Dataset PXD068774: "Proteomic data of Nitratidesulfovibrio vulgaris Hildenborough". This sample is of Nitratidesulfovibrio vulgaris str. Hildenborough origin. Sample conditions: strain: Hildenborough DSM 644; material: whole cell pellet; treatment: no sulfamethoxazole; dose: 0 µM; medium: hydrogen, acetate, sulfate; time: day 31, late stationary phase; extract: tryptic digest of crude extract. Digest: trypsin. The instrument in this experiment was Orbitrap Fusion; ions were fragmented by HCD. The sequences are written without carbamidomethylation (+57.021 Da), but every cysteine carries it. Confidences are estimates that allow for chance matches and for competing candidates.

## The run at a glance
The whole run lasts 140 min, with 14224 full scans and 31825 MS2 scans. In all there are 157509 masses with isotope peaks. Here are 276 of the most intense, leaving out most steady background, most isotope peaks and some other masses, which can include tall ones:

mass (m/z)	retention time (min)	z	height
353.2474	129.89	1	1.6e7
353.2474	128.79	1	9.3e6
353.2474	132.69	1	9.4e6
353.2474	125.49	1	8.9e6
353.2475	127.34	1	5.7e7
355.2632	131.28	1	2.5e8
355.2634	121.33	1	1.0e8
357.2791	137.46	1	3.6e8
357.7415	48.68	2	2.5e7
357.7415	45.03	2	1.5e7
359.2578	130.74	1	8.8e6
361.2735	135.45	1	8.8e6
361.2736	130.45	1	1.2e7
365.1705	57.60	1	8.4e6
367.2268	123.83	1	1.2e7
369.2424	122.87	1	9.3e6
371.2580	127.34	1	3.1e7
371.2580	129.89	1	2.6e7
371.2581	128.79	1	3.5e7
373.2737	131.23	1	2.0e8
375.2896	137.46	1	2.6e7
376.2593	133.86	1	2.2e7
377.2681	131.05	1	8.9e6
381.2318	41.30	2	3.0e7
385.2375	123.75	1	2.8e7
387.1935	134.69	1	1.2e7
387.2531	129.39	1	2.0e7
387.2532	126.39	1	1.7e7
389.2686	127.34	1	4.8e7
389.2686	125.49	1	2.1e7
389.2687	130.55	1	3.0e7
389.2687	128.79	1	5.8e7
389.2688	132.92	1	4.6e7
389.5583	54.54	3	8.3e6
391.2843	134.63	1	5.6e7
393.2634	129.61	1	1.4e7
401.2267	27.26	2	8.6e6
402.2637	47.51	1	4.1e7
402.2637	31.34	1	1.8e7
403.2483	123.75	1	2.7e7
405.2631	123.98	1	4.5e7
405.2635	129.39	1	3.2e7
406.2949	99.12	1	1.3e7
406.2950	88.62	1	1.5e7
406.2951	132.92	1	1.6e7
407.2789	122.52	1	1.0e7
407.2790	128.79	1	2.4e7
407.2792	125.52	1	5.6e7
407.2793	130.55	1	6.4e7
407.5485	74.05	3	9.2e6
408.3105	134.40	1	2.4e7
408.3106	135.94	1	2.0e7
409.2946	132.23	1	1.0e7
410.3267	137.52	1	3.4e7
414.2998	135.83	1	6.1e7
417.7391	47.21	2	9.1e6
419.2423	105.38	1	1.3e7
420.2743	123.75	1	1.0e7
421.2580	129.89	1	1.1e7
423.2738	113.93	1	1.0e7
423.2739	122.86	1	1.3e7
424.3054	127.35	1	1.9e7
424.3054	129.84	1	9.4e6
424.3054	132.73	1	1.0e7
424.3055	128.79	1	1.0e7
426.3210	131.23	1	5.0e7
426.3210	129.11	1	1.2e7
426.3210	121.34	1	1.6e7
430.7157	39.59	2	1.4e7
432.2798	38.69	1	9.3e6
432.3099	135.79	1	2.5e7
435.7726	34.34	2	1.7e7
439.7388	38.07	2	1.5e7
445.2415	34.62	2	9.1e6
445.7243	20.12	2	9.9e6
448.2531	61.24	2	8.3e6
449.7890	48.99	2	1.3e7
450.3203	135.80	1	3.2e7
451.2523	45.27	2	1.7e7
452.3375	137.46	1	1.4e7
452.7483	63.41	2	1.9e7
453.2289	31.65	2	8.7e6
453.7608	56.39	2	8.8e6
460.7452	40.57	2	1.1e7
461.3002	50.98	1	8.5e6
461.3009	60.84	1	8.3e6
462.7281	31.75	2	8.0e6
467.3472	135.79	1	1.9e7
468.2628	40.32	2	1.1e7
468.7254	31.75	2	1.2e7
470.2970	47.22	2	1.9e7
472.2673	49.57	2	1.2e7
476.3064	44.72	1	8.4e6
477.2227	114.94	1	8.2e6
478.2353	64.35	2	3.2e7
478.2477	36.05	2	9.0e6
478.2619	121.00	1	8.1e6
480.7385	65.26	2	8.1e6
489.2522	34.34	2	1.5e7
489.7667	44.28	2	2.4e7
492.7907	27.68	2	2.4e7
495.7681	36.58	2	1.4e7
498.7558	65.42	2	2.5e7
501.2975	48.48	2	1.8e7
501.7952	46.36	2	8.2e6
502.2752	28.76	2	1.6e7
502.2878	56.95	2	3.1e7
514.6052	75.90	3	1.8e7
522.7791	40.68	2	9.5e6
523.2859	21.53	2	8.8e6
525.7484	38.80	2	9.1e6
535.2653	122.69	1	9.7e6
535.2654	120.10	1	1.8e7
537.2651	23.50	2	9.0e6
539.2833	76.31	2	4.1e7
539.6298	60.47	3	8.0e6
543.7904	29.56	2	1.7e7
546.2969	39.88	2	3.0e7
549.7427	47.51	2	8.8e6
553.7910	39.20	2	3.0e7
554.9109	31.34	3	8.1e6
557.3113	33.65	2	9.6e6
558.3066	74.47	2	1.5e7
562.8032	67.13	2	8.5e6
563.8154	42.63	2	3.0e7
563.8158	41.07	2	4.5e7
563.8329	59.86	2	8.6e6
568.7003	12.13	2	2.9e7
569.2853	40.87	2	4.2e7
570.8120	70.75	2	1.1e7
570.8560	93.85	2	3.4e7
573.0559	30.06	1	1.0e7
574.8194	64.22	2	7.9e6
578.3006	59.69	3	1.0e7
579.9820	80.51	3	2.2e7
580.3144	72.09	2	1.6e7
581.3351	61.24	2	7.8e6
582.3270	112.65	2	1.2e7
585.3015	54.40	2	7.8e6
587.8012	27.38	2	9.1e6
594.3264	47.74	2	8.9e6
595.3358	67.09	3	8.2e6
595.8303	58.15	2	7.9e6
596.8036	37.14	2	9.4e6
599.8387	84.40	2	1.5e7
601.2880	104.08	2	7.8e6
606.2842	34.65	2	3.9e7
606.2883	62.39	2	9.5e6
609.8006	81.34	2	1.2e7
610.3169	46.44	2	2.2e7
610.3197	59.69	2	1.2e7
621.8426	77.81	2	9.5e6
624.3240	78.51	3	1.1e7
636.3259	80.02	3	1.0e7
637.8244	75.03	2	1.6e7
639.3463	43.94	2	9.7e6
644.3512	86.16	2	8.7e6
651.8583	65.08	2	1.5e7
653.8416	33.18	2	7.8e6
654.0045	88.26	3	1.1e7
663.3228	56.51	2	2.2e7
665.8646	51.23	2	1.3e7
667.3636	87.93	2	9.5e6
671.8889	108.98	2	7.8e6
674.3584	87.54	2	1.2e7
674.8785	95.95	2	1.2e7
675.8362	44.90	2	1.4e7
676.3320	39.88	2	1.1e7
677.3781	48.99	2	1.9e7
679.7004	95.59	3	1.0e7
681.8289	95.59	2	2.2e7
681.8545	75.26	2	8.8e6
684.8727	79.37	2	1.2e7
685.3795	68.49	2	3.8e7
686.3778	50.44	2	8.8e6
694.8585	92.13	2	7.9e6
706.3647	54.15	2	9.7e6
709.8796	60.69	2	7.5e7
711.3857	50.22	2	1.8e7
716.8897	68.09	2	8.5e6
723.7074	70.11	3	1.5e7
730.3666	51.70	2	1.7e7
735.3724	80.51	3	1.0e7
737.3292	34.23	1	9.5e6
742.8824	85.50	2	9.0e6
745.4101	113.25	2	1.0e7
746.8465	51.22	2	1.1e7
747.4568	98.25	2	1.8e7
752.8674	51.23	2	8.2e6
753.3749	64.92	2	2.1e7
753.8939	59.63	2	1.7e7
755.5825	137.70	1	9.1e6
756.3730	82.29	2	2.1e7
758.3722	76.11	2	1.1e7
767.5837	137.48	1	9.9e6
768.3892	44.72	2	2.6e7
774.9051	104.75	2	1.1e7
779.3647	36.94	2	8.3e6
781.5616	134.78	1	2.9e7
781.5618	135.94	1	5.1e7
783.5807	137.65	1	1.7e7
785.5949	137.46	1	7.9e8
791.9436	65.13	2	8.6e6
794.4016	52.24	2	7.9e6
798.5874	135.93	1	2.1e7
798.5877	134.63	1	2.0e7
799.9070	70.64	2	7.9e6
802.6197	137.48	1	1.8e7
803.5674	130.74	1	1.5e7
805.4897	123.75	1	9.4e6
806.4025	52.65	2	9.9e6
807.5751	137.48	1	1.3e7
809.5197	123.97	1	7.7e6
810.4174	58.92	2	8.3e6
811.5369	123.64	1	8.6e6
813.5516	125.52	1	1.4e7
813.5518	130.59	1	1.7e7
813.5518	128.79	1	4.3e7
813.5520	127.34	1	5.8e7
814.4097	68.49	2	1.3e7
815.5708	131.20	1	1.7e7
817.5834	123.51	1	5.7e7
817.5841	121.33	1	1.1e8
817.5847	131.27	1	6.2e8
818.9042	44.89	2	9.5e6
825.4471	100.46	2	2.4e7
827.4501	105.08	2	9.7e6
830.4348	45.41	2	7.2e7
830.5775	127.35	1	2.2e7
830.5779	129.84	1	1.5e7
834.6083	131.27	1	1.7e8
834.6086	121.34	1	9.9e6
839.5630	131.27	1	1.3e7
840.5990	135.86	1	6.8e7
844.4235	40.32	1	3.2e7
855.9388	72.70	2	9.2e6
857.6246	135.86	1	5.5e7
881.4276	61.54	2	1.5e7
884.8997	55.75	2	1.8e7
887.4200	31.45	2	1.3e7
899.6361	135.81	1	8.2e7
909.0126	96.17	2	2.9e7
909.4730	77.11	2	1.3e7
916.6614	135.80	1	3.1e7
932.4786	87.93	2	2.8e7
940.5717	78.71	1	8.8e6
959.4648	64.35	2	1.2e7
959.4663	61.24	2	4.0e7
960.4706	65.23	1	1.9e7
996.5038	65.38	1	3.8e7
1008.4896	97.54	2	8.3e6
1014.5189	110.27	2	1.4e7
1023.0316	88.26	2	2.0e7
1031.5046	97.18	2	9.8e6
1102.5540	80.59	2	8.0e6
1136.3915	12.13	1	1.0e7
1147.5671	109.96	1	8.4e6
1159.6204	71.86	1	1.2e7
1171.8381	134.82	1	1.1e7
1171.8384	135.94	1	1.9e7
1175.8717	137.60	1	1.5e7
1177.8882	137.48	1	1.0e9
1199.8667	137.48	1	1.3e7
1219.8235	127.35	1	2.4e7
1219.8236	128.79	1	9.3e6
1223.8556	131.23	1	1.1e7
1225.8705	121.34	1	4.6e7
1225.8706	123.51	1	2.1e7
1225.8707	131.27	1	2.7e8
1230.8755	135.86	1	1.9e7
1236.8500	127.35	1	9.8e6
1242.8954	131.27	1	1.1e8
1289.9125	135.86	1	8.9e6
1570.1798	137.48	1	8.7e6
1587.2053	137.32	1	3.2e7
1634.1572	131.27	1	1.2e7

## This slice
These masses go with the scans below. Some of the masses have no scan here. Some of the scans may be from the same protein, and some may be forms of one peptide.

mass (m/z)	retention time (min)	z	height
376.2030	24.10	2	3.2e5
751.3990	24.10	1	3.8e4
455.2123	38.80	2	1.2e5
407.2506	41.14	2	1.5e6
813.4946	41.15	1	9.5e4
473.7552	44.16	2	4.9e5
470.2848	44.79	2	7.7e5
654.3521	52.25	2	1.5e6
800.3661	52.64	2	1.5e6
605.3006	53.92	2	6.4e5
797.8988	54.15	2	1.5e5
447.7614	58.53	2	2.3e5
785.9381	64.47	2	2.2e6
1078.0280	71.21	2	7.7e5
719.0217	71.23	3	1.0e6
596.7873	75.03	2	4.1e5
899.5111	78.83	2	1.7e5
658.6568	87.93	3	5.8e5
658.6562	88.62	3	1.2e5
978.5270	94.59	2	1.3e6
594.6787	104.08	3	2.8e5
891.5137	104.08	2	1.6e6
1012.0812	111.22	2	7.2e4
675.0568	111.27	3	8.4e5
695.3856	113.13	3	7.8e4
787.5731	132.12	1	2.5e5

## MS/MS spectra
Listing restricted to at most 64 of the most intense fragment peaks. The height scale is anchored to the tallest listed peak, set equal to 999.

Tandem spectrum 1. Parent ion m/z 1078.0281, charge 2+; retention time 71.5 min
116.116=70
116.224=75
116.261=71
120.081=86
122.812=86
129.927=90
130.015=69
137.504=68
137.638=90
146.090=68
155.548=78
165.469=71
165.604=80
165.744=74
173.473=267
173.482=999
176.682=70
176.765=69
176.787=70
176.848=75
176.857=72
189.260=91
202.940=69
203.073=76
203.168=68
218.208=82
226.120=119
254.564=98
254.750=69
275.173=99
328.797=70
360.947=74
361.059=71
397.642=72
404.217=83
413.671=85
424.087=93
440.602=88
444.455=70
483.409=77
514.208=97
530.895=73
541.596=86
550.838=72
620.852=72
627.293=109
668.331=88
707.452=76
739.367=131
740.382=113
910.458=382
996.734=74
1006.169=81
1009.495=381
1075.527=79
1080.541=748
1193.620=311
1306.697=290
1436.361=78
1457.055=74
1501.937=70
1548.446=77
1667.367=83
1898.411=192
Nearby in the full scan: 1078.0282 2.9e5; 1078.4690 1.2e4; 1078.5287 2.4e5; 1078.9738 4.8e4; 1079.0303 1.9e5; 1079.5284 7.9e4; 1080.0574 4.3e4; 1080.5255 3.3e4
Possible peptides:
1) TSFPQCQLIAGNVATYEGAK 90%
From: Inosine-5'-monophosphate dehydrogenase (guaB, Q72D85)
Explained peaks:
y11	1080.54
y17²⁺	910.46
y10	1009.50
y12	1193.62
y13	1306.70
y7	739.37
int. PQCQLI	740.38
int. PQCQL	627.29
y3	275.17
int. PQCQ	514.21
y6	668.33
immonium F	120.08
y4	404.22
b9	1075.53

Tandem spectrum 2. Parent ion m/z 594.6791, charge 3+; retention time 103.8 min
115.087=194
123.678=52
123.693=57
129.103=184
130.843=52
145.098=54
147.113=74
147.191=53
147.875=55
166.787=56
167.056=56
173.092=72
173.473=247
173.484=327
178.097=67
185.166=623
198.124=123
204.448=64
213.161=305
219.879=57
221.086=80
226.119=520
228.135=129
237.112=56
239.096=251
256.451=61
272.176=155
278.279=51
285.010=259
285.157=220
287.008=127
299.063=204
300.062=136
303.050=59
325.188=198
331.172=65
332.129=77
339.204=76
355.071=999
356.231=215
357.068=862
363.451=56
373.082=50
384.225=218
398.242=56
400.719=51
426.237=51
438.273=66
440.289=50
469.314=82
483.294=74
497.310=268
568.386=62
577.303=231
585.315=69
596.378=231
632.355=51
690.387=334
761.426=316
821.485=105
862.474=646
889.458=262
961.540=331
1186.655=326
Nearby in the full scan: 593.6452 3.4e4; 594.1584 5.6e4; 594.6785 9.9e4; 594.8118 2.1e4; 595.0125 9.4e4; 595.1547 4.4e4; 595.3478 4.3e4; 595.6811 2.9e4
Possible peptides:
1) IVAGVGVPQVTAIMEAVK 99%
From: Inosine-5'-monophosphate dehydrogenase (guaB, Q72D85)
Explained peaks:
y8	862.47
a2	185.17
y6	690.39
y9	961.54
y11	1186.66
y7	761.43
b2	213.16
b6	497.31
y5	577.30
b7	596.38
int. AGVG	285.16
int. VPQ	325.19
y1-H2O	129.10
int. VAG	228.14
b9	821.49
a6	469.31
int. MEA	332.13
y1	147.11
y11-NH3²⁺	585.32
a7	568.39
int. PQVT	426.24
b5	440.29

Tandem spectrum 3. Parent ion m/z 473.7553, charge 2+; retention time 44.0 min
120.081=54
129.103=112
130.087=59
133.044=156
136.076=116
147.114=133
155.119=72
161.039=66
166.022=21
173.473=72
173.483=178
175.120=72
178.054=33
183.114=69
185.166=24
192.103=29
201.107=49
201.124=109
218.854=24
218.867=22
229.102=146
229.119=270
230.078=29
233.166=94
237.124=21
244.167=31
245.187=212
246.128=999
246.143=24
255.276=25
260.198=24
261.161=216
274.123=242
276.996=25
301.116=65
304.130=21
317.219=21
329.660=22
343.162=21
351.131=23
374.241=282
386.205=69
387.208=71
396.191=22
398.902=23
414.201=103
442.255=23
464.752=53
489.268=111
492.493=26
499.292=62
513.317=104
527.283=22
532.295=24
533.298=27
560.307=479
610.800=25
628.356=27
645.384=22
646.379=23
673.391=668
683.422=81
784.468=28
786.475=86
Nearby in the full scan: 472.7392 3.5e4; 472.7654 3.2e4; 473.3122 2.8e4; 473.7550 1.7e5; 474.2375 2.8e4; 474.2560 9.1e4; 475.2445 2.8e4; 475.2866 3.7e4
Possible peptides:
1) CLIADGGIK 99%
From: Inosine-5'-monophosphate dehydrogenase (guaB, Q72D85)
Explained peaks:
a2	246.13
y7	673.39
y6	560.31
y4	374.24
b2	274.12
a1	133.04
y1	147.11
y1-H2O	129.10
y5	489.27
y8	786.48
b3	387.21
int. ADGG	301.12
y1-NH3	130.09
precursor-H2O²⁺	464.75
int. DGG	230.08
y2	260.20
y3	317.22
int. DGGI	343.16

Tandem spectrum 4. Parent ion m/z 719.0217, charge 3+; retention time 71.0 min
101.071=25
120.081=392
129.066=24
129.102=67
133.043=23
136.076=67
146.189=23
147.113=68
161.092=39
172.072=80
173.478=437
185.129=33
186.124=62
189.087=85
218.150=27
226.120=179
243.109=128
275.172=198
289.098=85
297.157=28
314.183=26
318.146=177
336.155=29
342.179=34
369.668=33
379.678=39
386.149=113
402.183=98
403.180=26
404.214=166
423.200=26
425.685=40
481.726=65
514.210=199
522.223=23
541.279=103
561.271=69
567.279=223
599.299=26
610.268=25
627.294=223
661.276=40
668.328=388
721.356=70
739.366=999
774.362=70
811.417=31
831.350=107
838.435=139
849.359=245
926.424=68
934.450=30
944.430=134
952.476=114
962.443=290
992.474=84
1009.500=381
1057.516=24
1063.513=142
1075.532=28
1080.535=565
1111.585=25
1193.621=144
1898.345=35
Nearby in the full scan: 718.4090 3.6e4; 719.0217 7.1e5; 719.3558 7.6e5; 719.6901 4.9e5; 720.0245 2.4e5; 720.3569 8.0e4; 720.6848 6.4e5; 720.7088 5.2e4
Same neutral mass as scan 1, in a different charge state and at about the same time. The peaks in common include that scan's b9, y3, y4, y6, y7, y10, y11 and y12.
Possible peptides:
1) TSFPQCQLIAGNVATYEGAK 99%
From: Inosine-5'-monophosphate dehydrogenase (guaB, Q72D85)
Explained peaks:
y7	739.37
y11	1080.54
immonium F	120.08
y6	668.33
y10	1009.50
b8	962.44
b7	849.36
int. PQCQL	627.29
y5	567.28
int. PQCQ	514.21
y3	275.17
int. PQ	226.12
b3-H2O	318.15
y4	404.21
y12	1193.62
y11-NH3	1063.51
y8	838.44
b8-H2O	944.43
int. AGN	243.11
y9	952.48
int. PQC	386.15
b7-H2O	831.35
int. CQL	402.18
b2	189.09
int. QC	289.10
y10-NH3	992.47
int. GN	172.07
y7-H2O	721.36
b5	561.27
y1	147.11
immonium Y	136.08
y1-H2O	129.10
a2	161.09
int. AGNV	342.18
int. IA	185.13
a8	934.45
b3	336.16
b9	1075.53
y2	218.15
immonium Q	101.07
int. AG	129.07
b9-H2O	1057.52
immonium C(cam)	133.04

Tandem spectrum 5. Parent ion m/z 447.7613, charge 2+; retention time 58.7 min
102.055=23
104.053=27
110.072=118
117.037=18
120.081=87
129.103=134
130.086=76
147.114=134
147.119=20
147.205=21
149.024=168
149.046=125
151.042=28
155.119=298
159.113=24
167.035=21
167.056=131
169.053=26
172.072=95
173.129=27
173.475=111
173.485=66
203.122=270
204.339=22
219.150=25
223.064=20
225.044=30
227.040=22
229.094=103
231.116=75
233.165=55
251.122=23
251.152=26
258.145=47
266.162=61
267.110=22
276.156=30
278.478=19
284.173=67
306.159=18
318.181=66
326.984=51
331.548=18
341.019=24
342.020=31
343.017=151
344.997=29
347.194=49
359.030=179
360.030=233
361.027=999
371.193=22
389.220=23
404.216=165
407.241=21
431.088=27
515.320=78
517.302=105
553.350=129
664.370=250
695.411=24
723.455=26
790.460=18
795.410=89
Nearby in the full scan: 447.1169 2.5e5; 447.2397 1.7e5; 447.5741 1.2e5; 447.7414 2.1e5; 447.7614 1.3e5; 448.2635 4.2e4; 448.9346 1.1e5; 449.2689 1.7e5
Possible peptides:
1) NGGIGVIHK 90%
From: Inosine-5'-monophosphate dehydrogenase (guaB, Q72D85)
Explained peaks:
y1	147.11
y1-H2O	129.10
y5	553.35
immonium H	110.07
b3	229.09
b2	172.07
y1-NH3	130.09
y2	284.17
y2-H2O	266.16
y7	723.46
Another precursor seems to contribute: VMFLGAEK [z=2] - b2 231.12, y2 276.16, y3 347.19, y4 404.22, y5 517.30, y6 664.37, y7 795.41

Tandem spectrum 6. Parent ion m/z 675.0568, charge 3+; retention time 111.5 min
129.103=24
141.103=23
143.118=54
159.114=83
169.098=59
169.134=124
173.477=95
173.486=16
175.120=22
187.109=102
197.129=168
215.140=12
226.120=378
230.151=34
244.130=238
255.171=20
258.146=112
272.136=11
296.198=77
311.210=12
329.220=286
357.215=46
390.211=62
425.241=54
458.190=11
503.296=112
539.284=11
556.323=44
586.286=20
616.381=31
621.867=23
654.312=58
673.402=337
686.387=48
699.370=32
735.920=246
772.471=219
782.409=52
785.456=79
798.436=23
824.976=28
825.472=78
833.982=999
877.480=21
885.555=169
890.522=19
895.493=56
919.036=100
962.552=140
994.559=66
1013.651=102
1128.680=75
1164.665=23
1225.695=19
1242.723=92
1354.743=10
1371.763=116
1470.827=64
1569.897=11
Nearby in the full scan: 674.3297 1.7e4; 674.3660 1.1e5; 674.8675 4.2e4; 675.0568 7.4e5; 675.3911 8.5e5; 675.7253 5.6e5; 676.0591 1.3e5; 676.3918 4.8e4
Possible peptides:
1) VSGLPVVENDKLVGILTNR 99%
From: Inosine-5'-monophosphate dehydrogenase (guaB, Q72D85)
Explained peaks:
y15²⁺	833.98
b3-H2O	226.12
y6	673.40
a4	329.22
y13²⁺	735.92
b3	244.13
y7	772.47
y8	885.56
int. PV	197.13
y18²⁺	962.55
int. PV-CO	169.13
y12	1371.76
y4	503.30
int. SGL	258.15
b2	187.11
y9	1013.65
y17²⁺	919.04
y11	1242.72
a2	159.11
y14²⁺	785.46
y15-NH3²⁺	825.47
int. PVV	296.20
y10	1128.68
y13	1470.83
y3	390.21
b2-H2O	169.10
int. PVVEND	654.31
b9	895.49
int. PVVE	425.24
y12²⁺	686.39
b4	357.22
y5	616.38
y15-H2O²⁺	824.98
y11²⁺	621.87
y1	175.12
b9-H2O	877.48
y16²⁺	890.52
y11-NH3	1225.70
int. LT	215.14
y2-NH3	272.14
int. PVVEN	539.28
int. VEND	458.19
y14	1569.90
y12-NH3	1354.74

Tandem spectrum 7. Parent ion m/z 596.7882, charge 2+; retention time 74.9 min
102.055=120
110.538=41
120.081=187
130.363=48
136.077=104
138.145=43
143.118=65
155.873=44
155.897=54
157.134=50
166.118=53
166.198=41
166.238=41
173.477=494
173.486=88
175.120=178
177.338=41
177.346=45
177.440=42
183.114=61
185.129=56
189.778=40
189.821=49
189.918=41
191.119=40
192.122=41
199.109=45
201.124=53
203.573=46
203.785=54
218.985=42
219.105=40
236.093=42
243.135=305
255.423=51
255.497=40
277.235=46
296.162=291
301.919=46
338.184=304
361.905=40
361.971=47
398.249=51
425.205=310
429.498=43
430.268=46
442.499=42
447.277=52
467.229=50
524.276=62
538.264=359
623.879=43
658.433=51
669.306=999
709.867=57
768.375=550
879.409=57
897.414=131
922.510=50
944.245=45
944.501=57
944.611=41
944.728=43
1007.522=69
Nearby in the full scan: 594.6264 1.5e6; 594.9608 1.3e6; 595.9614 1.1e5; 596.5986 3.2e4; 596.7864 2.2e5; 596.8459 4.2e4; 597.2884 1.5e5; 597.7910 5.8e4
Possible peptides:
1) [Gln->pyro-Glu]-QALEVMAEYR 99%
From: Inosine-5'-monophosphate dehydrogenase (guaB, Q72D85)
Explained peaks:
y5	669.31
y6	768.38
y4	538.26
b4	425.21
int. LE	243.14
y2	338.18
b3	296.16
y1	175.12
y7	897.41
immonium E	102.06
immonium Y	136.08
b5	524.28
y7-H2O	879.41
int. AL	185.13
y3	467.23
int. AL-CO	157.13

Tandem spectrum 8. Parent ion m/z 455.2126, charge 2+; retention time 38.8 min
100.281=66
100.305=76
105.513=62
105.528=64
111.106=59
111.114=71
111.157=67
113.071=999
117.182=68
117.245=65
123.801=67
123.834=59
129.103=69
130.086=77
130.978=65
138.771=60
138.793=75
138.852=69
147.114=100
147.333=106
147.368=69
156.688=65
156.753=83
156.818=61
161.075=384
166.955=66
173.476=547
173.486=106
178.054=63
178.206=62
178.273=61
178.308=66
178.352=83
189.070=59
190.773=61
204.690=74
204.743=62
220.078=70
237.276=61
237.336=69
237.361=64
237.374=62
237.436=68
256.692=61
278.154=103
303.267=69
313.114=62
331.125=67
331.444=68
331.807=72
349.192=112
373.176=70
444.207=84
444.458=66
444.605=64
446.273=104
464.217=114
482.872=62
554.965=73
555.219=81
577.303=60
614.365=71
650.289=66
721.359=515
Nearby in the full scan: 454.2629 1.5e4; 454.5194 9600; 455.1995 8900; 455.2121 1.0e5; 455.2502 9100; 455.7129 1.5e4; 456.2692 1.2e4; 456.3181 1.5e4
Possible peptides:
1) GMGSIDAMK 99%
From: Inosine-5'-monophosphate dehydrogenase (guaB, Q72D85)
Explained peaks:
y7	721.36
a2	161.08
y4	464.22
y3	349.19
y2	278.15
y1	147.11
y1-NH3	130.09
int. GSID	373.18
y1-H2O	129.10
y5	577.30
b2	189.07

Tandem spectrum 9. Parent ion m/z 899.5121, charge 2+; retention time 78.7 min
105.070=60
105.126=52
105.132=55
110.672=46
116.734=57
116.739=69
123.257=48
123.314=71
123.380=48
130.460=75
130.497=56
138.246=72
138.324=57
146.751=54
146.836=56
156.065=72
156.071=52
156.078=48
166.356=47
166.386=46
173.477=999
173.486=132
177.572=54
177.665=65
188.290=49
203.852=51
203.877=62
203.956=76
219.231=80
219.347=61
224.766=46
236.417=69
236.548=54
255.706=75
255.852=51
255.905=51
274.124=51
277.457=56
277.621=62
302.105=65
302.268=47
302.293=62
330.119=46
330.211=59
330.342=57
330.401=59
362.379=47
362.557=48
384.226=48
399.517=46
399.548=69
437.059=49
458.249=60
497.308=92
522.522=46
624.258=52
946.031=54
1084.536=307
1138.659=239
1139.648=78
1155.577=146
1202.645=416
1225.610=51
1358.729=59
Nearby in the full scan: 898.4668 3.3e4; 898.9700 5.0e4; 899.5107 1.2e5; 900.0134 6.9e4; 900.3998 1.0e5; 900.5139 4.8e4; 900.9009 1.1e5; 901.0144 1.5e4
Possible peptides:
1) IVAGVGVPQVTAIM[Oxidation]EAVK 60%
From: Inosine-5'-monophosphate dehydrogenase (guaB, Q72D85), if the peptide is right
Explained peaks:
y11	1202.65
b6	497.31
y13	1358.73

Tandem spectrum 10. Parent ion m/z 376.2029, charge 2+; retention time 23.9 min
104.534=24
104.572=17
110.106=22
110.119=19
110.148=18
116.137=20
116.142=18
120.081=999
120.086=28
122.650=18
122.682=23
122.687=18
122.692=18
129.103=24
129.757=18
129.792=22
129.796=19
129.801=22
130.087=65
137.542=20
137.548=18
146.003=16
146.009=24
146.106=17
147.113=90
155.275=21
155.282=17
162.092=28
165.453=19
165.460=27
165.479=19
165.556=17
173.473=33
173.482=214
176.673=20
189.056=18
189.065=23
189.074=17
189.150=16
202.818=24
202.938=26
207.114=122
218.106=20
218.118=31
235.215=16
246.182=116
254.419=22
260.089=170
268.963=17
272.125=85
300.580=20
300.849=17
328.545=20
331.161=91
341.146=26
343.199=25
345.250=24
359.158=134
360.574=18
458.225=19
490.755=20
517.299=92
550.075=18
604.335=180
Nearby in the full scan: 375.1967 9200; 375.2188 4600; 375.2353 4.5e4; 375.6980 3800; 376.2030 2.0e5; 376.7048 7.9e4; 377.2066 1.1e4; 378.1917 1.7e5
Possible peptides:
1) FSGDVVK 98%
From: Inosine-5'-monophosphate dehydrogenase (guaB, Q72D85)
Explained peaks:
immonium F	120.08
y6	604.34
int. SGD	260.09
int. SGDV	359.16
a2	207.11
y2	246.18
y5	517.30
y1	147.11
int. GDV	272.13
y1-NH3	130.09
y1-H2O	129.10
y3	345.25

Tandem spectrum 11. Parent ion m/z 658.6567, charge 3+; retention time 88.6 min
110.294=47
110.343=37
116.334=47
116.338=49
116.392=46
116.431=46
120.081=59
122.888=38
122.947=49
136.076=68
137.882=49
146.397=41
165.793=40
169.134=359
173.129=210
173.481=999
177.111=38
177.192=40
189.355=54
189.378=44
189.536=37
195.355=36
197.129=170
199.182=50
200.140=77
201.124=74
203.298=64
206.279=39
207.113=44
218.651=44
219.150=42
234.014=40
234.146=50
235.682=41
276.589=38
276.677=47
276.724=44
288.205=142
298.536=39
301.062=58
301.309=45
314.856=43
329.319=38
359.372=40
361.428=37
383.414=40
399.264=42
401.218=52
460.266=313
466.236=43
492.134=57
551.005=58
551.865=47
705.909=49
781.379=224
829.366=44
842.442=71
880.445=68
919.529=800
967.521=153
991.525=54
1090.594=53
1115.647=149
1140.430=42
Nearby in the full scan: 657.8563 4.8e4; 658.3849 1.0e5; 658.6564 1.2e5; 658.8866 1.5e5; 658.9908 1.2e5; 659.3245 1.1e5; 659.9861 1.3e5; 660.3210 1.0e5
Possible peptides:
1) FVKDLETTCVSEVMTSK 90%
From: Inosine-5'-monophosphate dehydrogenase (guaB, Q72D85)
Explained peaks:
y7	781.38
y8	880.45
immonium F	120.08
y2	234.15
y4	466.24
a2	219.15

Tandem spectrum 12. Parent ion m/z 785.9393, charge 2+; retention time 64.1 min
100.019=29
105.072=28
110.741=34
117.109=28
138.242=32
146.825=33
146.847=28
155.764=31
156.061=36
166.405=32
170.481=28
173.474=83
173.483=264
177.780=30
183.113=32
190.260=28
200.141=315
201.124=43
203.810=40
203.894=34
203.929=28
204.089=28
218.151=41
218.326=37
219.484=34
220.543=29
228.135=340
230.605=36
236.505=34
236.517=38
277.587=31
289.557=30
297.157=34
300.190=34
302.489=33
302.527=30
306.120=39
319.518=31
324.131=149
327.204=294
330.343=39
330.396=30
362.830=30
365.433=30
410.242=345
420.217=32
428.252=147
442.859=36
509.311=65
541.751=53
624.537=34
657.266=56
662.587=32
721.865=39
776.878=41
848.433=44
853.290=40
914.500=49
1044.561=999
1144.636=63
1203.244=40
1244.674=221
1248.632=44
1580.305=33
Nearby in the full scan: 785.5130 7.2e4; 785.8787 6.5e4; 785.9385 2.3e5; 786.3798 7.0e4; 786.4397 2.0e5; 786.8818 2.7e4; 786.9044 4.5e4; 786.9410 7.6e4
Possible peptides:
1) NLVTVPVGTTLEEAK 90%
From: Inosine-5'-monophosphate dehydrogenase (guaB, Q72D85)
Explained peaks:
y10	1044.56
b4-H2O	410.24
b2	228.14
a2	200.14
b3	327.20
y12	1244.67
b4	428.25
b5-H2O	509.31
y8	848.43
y2-NH3	201.12
y2	218.15
int. VTV	300.19

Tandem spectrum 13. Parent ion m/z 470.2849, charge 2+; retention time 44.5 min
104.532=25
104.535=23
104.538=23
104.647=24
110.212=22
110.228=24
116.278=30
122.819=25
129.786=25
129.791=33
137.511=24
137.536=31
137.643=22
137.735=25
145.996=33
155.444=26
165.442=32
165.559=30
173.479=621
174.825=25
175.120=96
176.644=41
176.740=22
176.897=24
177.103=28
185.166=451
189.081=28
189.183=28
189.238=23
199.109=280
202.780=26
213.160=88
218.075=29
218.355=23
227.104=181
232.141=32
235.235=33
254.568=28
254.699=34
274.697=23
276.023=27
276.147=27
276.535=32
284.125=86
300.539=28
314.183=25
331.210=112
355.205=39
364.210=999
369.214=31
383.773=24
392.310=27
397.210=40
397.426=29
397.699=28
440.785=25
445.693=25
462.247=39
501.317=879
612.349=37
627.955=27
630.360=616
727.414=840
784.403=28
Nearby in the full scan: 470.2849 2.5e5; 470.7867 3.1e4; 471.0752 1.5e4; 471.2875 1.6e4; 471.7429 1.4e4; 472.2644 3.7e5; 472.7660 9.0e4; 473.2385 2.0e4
Possible peptides:
1) LVPEGIVGR 99%
From: Inosine-5'-monophosphate dehydrogenase (guaB, Q72D85)
Explained peaks:
y7²⁺	364.21
y5	501.32
y7	727.41
y6	630.36
a2	185.17
int. PE-CO	199.11
int. PE	227.10
y3	331.21
y1	175.12
b2	213.16
int. PEG	284.13
int. PEGI	397.21
y7-H2O²⁺	355.21
y6-H2O	612.35
y2	232.14
y3-NH3	314.18

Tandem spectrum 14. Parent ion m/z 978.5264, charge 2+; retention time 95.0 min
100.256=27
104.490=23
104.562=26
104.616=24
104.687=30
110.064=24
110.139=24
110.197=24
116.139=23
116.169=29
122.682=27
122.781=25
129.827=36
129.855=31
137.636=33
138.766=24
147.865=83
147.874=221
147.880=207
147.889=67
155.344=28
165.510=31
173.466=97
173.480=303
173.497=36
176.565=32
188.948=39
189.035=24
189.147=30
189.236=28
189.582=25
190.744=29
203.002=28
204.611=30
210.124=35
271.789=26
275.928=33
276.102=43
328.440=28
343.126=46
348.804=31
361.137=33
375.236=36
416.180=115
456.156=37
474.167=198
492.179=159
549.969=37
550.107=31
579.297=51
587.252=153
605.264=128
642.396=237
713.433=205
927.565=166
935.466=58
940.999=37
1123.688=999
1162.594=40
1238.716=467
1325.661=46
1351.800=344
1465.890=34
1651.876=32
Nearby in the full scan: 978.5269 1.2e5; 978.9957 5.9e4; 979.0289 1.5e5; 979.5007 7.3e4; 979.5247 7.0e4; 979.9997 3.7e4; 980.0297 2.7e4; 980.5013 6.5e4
Possible peptides:
1) SESGMIIDPVTIAPGLTVR 99%
From: Inosine-5'-monophosphate dehydrogenase (guaB, Q72D85)
Explained peaks:
y11	1123.69
y12	1238.72
y13	1351.80
y6	642.40
y7	713.43
b5-H2O	474.17
y9	927.57
b5	492.18
b6-H2O	587.25
b6	605.26
b4-H2O	343.13
int. SGM	276.10
y3	375.24
b4	361.14
Another precursor seems to contribute: VISFANYNIDQIGSM[Oxidation]IR [z=2] - y5 579.30, y8 935.47, y10 1162.59, y11 1325.66

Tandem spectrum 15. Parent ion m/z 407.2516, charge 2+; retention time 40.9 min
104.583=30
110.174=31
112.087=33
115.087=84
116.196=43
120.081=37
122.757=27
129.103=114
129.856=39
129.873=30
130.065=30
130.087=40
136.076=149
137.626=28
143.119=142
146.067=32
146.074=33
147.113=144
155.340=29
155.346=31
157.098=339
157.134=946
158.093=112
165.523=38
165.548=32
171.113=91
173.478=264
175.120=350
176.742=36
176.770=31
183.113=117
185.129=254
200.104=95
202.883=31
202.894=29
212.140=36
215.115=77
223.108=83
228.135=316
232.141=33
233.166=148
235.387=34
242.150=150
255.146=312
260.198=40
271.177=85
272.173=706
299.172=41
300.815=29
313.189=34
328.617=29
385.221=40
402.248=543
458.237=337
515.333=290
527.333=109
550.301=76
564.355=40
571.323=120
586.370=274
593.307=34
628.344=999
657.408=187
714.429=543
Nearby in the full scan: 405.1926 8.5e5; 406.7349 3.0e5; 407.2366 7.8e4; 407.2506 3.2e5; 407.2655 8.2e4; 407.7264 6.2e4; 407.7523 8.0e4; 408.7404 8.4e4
Possible peptides:
1) VGAAIGIGR 99%
From: Inosine-5'-monophosphate dehydrogenase (guaB, Q72D85)
Explained peaks:
y4	402.25
y8	714.43
y1	175.12
b2	157.10
b3	228.14
y5	515.33
y6	586.37
y7	657.41
int. AIG	242.15
a2	129.10
y1-NH3	158.09
int. GAA	200.10
a4	271.18
y2-NH3	215.12
b4	299.17
y4-NH3	385.22
b7-H2O	564.36
int. GAAI	313.19
y2	232.14
immonium R-NH3	112.09

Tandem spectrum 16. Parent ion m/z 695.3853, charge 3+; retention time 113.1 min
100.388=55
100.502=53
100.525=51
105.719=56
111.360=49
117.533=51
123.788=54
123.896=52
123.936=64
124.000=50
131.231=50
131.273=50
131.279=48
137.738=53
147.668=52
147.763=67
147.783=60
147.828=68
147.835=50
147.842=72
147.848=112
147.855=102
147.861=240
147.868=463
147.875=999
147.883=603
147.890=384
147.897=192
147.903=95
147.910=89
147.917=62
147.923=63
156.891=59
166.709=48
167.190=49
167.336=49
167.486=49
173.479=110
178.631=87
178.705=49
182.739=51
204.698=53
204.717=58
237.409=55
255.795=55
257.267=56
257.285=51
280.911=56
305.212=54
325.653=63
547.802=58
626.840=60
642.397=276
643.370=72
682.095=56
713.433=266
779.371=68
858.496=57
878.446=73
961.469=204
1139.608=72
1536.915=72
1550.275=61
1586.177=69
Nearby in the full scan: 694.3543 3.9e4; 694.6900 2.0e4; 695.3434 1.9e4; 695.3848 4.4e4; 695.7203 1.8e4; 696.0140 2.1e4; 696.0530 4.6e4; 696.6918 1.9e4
Possible peptides:
1) KSESGMIIDPVTIAPGLTVR 60%
From: Inosine-5'-monophosphate dehydrogenase (guaB, Q72D85), if the peptide is right
Explained peaks:
y6	642.40
y7	713.43
b9	961.47

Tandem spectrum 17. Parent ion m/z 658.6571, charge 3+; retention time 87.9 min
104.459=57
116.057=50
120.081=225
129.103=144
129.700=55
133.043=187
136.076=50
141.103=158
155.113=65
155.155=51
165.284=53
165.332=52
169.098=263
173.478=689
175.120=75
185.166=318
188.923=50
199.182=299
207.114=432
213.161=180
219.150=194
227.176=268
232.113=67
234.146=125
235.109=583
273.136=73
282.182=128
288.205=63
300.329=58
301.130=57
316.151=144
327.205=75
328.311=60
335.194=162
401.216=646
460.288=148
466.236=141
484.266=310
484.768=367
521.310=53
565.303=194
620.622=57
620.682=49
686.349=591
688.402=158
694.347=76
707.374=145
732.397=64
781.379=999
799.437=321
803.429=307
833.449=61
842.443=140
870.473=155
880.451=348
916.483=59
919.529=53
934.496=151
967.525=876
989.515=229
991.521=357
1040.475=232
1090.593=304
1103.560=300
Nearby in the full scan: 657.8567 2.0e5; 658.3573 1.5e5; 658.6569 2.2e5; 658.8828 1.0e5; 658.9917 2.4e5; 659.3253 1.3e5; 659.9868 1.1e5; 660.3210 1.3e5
The same precursor as scan 11. Shared peaks include scan 11's y2, y4, y7 and y8.
Possible peptides:
1) FVKDLETTCVSEVMTSK 99%
From: Inosine-5'-monophosphate dehydrogenase (guaB, Q72D85)
Explained peaks:
y7	781.38
y8	880.45
y9	1040.48
immonium F	120.08
a2	219.15
y5	565.30
immonium C(cam)	133.04
y3	335.19
b8	934.50
int. VSE	316.15
y1-H2O	129.10
y4	466.24
y2	234.15
y6	694.35
b6	732.40
b7	833.45
b8-H2O	916.48
Another precursor seems to contribute: LVNWDEVATRL [z=2] - b2 213.16, y2 288.21, b3 327.21, y4 460.29, y6 688.40, y7 803.43, y8 989.52, y9 1103.56

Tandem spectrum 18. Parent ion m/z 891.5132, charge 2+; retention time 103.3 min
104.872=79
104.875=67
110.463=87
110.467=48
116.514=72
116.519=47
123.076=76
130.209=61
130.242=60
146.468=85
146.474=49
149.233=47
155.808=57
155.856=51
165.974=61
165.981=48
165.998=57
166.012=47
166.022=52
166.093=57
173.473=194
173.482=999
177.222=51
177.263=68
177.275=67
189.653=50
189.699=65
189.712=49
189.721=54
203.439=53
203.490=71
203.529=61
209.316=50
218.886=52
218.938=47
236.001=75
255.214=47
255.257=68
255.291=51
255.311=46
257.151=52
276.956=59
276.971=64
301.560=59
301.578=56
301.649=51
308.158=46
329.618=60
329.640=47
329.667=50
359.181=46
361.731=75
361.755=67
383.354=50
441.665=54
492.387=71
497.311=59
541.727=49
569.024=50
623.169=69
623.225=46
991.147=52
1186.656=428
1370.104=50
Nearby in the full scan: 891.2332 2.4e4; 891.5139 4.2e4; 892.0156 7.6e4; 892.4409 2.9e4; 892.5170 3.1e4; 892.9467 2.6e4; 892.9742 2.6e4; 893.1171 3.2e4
Possible peptides:
1) IVAGVGVPQVTAIMEAVK 60%
From: Inosine-5'-monophosphate dehydrogenase (guaB, Q72D85), if the peptide is right
Explained peaks:
y11	1186.66
b6	497.31

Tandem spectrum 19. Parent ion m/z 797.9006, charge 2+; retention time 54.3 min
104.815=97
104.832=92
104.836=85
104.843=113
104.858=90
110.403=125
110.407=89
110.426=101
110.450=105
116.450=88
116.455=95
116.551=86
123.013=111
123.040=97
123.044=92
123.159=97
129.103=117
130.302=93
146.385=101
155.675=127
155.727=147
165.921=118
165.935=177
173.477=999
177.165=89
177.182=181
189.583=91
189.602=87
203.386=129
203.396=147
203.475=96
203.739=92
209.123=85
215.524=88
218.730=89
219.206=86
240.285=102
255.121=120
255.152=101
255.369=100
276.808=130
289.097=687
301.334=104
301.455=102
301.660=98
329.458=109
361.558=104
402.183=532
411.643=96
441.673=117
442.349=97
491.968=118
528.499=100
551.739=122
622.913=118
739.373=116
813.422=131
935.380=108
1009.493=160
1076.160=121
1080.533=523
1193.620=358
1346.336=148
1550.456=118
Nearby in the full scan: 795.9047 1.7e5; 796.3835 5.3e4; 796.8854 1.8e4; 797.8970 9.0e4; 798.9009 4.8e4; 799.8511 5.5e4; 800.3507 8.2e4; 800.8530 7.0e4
Against scan 1, this peptide measures about 560.25 Da lighter. The peaks in common include scan 1's y7, y10, y11 and y12.
Possible peptides:
1) CQLIAGNVATYEGAK 75%
From: Inosine-5'-monophosphate dehydrogenase (guaB, Q72D85), if the peptide is right
Explained peaks:
b2	289.10
b3	402.18
y11	1080.53
y12	1193.62
y10	1009.49
y1-H2O	129.10
y7	739.37

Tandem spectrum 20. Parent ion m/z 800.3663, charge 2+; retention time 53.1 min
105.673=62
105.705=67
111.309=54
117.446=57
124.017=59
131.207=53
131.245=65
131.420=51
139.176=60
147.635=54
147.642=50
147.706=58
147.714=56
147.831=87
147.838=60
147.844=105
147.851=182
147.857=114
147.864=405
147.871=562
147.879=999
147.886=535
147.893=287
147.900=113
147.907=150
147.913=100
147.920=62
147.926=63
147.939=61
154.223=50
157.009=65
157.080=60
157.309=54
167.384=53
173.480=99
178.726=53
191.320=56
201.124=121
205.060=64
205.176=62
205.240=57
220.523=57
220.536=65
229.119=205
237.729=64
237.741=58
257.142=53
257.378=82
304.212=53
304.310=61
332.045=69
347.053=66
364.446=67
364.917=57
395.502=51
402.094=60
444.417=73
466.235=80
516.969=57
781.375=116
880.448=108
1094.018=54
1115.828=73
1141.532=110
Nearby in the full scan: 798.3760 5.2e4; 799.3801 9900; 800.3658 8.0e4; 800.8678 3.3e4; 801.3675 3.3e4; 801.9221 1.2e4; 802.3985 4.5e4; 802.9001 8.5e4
Compared with scan 11, this peptide measures about 374.23 Da lighter. Shared peaks include scan 11's y4, y7 and y8.
Possible peptides:
1) DLETTCVSEVMTSK 90%
From: Inosine-5'-monophosphate dehydrogenase (guaB, Q72D85)
Explained peaks:
b2	229.12
a2	201.12
y7	781.38
y10	1141.53
y8	880.45
y4	466.24

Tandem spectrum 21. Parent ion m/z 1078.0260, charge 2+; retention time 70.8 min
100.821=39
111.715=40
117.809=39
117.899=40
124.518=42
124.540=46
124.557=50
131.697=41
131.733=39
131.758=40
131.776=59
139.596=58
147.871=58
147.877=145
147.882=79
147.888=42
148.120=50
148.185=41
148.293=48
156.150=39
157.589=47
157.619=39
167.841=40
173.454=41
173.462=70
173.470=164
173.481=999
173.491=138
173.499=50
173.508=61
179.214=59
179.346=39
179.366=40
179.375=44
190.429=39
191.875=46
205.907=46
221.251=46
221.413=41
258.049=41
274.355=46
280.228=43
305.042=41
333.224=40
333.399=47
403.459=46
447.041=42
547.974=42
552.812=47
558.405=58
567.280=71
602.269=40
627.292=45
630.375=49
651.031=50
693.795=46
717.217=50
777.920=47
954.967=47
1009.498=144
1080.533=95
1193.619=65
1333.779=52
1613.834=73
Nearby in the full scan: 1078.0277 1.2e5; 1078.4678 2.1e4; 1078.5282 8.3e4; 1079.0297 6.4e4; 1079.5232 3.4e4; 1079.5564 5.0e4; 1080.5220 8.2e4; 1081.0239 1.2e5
The same precursor as scan 1. Shared peaks include scan 1's y10, y11 and y12.
Possible peptides:
1) TSFPQCQLIAGNVATYEGAK 60%
From: Inosine-5'-monophosphate dehydrogenase (guaB, Q72D85), if the peptide is right
Explained peaks:
y10	1009.50
y11	1080.53
y5	567.28
y12	1193.62

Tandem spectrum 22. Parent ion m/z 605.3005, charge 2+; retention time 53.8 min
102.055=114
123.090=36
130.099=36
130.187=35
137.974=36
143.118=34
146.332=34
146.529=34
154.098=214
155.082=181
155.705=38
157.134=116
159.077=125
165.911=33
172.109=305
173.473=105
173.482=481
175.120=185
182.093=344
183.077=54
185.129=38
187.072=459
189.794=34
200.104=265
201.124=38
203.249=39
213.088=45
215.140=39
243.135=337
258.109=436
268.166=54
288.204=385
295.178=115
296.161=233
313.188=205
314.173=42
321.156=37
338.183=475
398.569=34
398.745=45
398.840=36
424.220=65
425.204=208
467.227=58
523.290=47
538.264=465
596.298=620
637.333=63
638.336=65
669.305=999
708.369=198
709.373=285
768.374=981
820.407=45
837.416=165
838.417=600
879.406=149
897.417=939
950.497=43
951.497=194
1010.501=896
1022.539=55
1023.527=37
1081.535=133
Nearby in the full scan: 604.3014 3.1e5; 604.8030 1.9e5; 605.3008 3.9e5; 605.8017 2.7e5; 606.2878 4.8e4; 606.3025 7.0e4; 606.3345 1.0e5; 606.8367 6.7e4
Against scan 7, the neutral mass is about 17.02 Da heavier. The peaks in common include that scan's y1, y2, y3, y4, y5, y6 and y7. Moved by the same mass: scan 7's b3 to 313.19.
Possible peptides:
1) QALEVMAEYR 99%
From: Inosine-5'-monophosphate dehydrogenase (guaB, Q72D85)
Explained peaks:
y5	669.31
y6	768.37
y7	897.42
y8	1010.50
precursor-H2O²⁺	596.30
y2	338.18
y4	538.26
b2-H2O	182.09
int. LE	243.14
a2	172.11
b2	200.10
b3-NH3	296.16
b4-NH3	425.20
b3	313.19
y1	175.12
y7-H2O	879.41
y9	1081.54
int. AL-CO	157.13
b3-H2O	295.18
immonium E	102.06
b4-H2O	424.22
y3	467.23
b2-NH3	183.08
b5-H2O	523.29
int. ALE	314.17
int. LE-CO	215.14
int. AL	185.13
y2-NH3	321.16
Another precursor seems to contribute: DAAIEAYADLR [z=2] - b2 187.07, b3 258.11, y2 288.20, y5 637.33, y6 708.37, y7 837.42, y8 950.50

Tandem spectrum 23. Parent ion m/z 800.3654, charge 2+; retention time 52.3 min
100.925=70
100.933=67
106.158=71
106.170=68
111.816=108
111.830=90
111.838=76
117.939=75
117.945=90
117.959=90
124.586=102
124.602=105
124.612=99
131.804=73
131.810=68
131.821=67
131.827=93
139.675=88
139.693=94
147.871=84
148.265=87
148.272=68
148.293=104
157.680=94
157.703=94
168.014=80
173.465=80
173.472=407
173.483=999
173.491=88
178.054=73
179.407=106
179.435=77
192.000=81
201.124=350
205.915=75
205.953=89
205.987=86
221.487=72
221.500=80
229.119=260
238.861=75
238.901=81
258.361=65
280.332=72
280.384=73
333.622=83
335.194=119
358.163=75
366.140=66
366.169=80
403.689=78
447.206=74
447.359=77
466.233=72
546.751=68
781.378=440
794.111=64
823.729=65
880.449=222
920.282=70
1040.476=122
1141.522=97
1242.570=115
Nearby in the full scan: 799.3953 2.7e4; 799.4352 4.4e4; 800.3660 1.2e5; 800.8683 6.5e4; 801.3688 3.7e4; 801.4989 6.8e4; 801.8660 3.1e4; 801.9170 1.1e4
The same precursor as scan 20. Shared peaks include scan 20's b2, y4, y7, y8 and y10.
Possible peptides:
1) DLETTCVSEVMTSK 99%
From: Inosine-5'-monophosphate dehydrogenase (guaB, Q72D85)
Explained peaks:
y7	781.38
a2	201.12
b2	229.12
y8	880.45
y9	1040.48
y3	335.19
y11	1242.57
y10	1141.52
b3	358.16
y4	466.23

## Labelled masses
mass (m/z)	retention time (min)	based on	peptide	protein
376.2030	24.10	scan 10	FSGDVVK	guaB
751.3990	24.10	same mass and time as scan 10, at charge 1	FSGDVVK	guaB
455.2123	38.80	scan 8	GMGSIDAMK	guaB
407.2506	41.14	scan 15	VGAAIGIGR	guaB
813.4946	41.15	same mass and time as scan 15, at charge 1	VGAAIGIGR	guaB
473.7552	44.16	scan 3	CLIADGGIK	guaB
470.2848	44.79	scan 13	LVPEGIVGR	guaB
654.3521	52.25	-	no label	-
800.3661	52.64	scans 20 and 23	DLETTCVSEVMTSK	guaB
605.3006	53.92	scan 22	QALEVMAEYR	guaB
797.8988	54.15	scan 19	CQLIAGNVATYEGAK (uncertain)	guaB, if the peptide is right
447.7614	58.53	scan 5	NGGIGVIHK	guaB
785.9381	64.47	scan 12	NLVTVPVGTTLEEAK	guaB
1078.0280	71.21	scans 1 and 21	TSFPQCQLIAGNVATYEGAK	guaB
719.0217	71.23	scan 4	TSFPQCQLIAGNVATYEGAK	guaB
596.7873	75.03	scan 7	[Gln->pyro-Glu]-QALEVMAEYR	guaB
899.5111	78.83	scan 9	IVAGVGVPQVTAIM[Oxidation]EAVK (uncertain)	guaB, if the peptide is right
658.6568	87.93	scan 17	FVKDLETTCVSEVMTSK	guaB
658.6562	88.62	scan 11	FVKDLETTCVSEVMTSK	guaB
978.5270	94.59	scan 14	SESGMIIDPVTIAPGLTVR	guaB
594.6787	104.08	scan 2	IVAGVGVPQVTAIMEAVK	guaB
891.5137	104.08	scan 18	IVAGVGVPQVTAIMEAVK (uncertain)	guaB, if the peptide is right
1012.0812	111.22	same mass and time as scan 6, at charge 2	VSGLPVVENDKLVGILTNR	guaB
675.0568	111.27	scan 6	VSGLPVVENDKLVGILTNR	guaB
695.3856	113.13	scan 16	KSESGMIIDPVTIAPGLTVR (uncertain)	guaB, if the peptide is right
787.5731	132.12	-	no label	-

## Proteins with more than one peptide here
- Scans 1, 2, 3, 4, 5, 6, 7, 8, 10, 11, 12, 13, 14, 15, 17, 20, 22 and 23: 14 peptides of Inosine-5'-monophosphate dehydrogenase (guaB, Q72D85). These scans cover residues 64-72, 89-136, 140-171, 219-227, 265-284, 308-325, 333-348, 386-394 and 409-417 of its 485 residues. Scans 9, 16, 18, 19 and 21 may belong here too.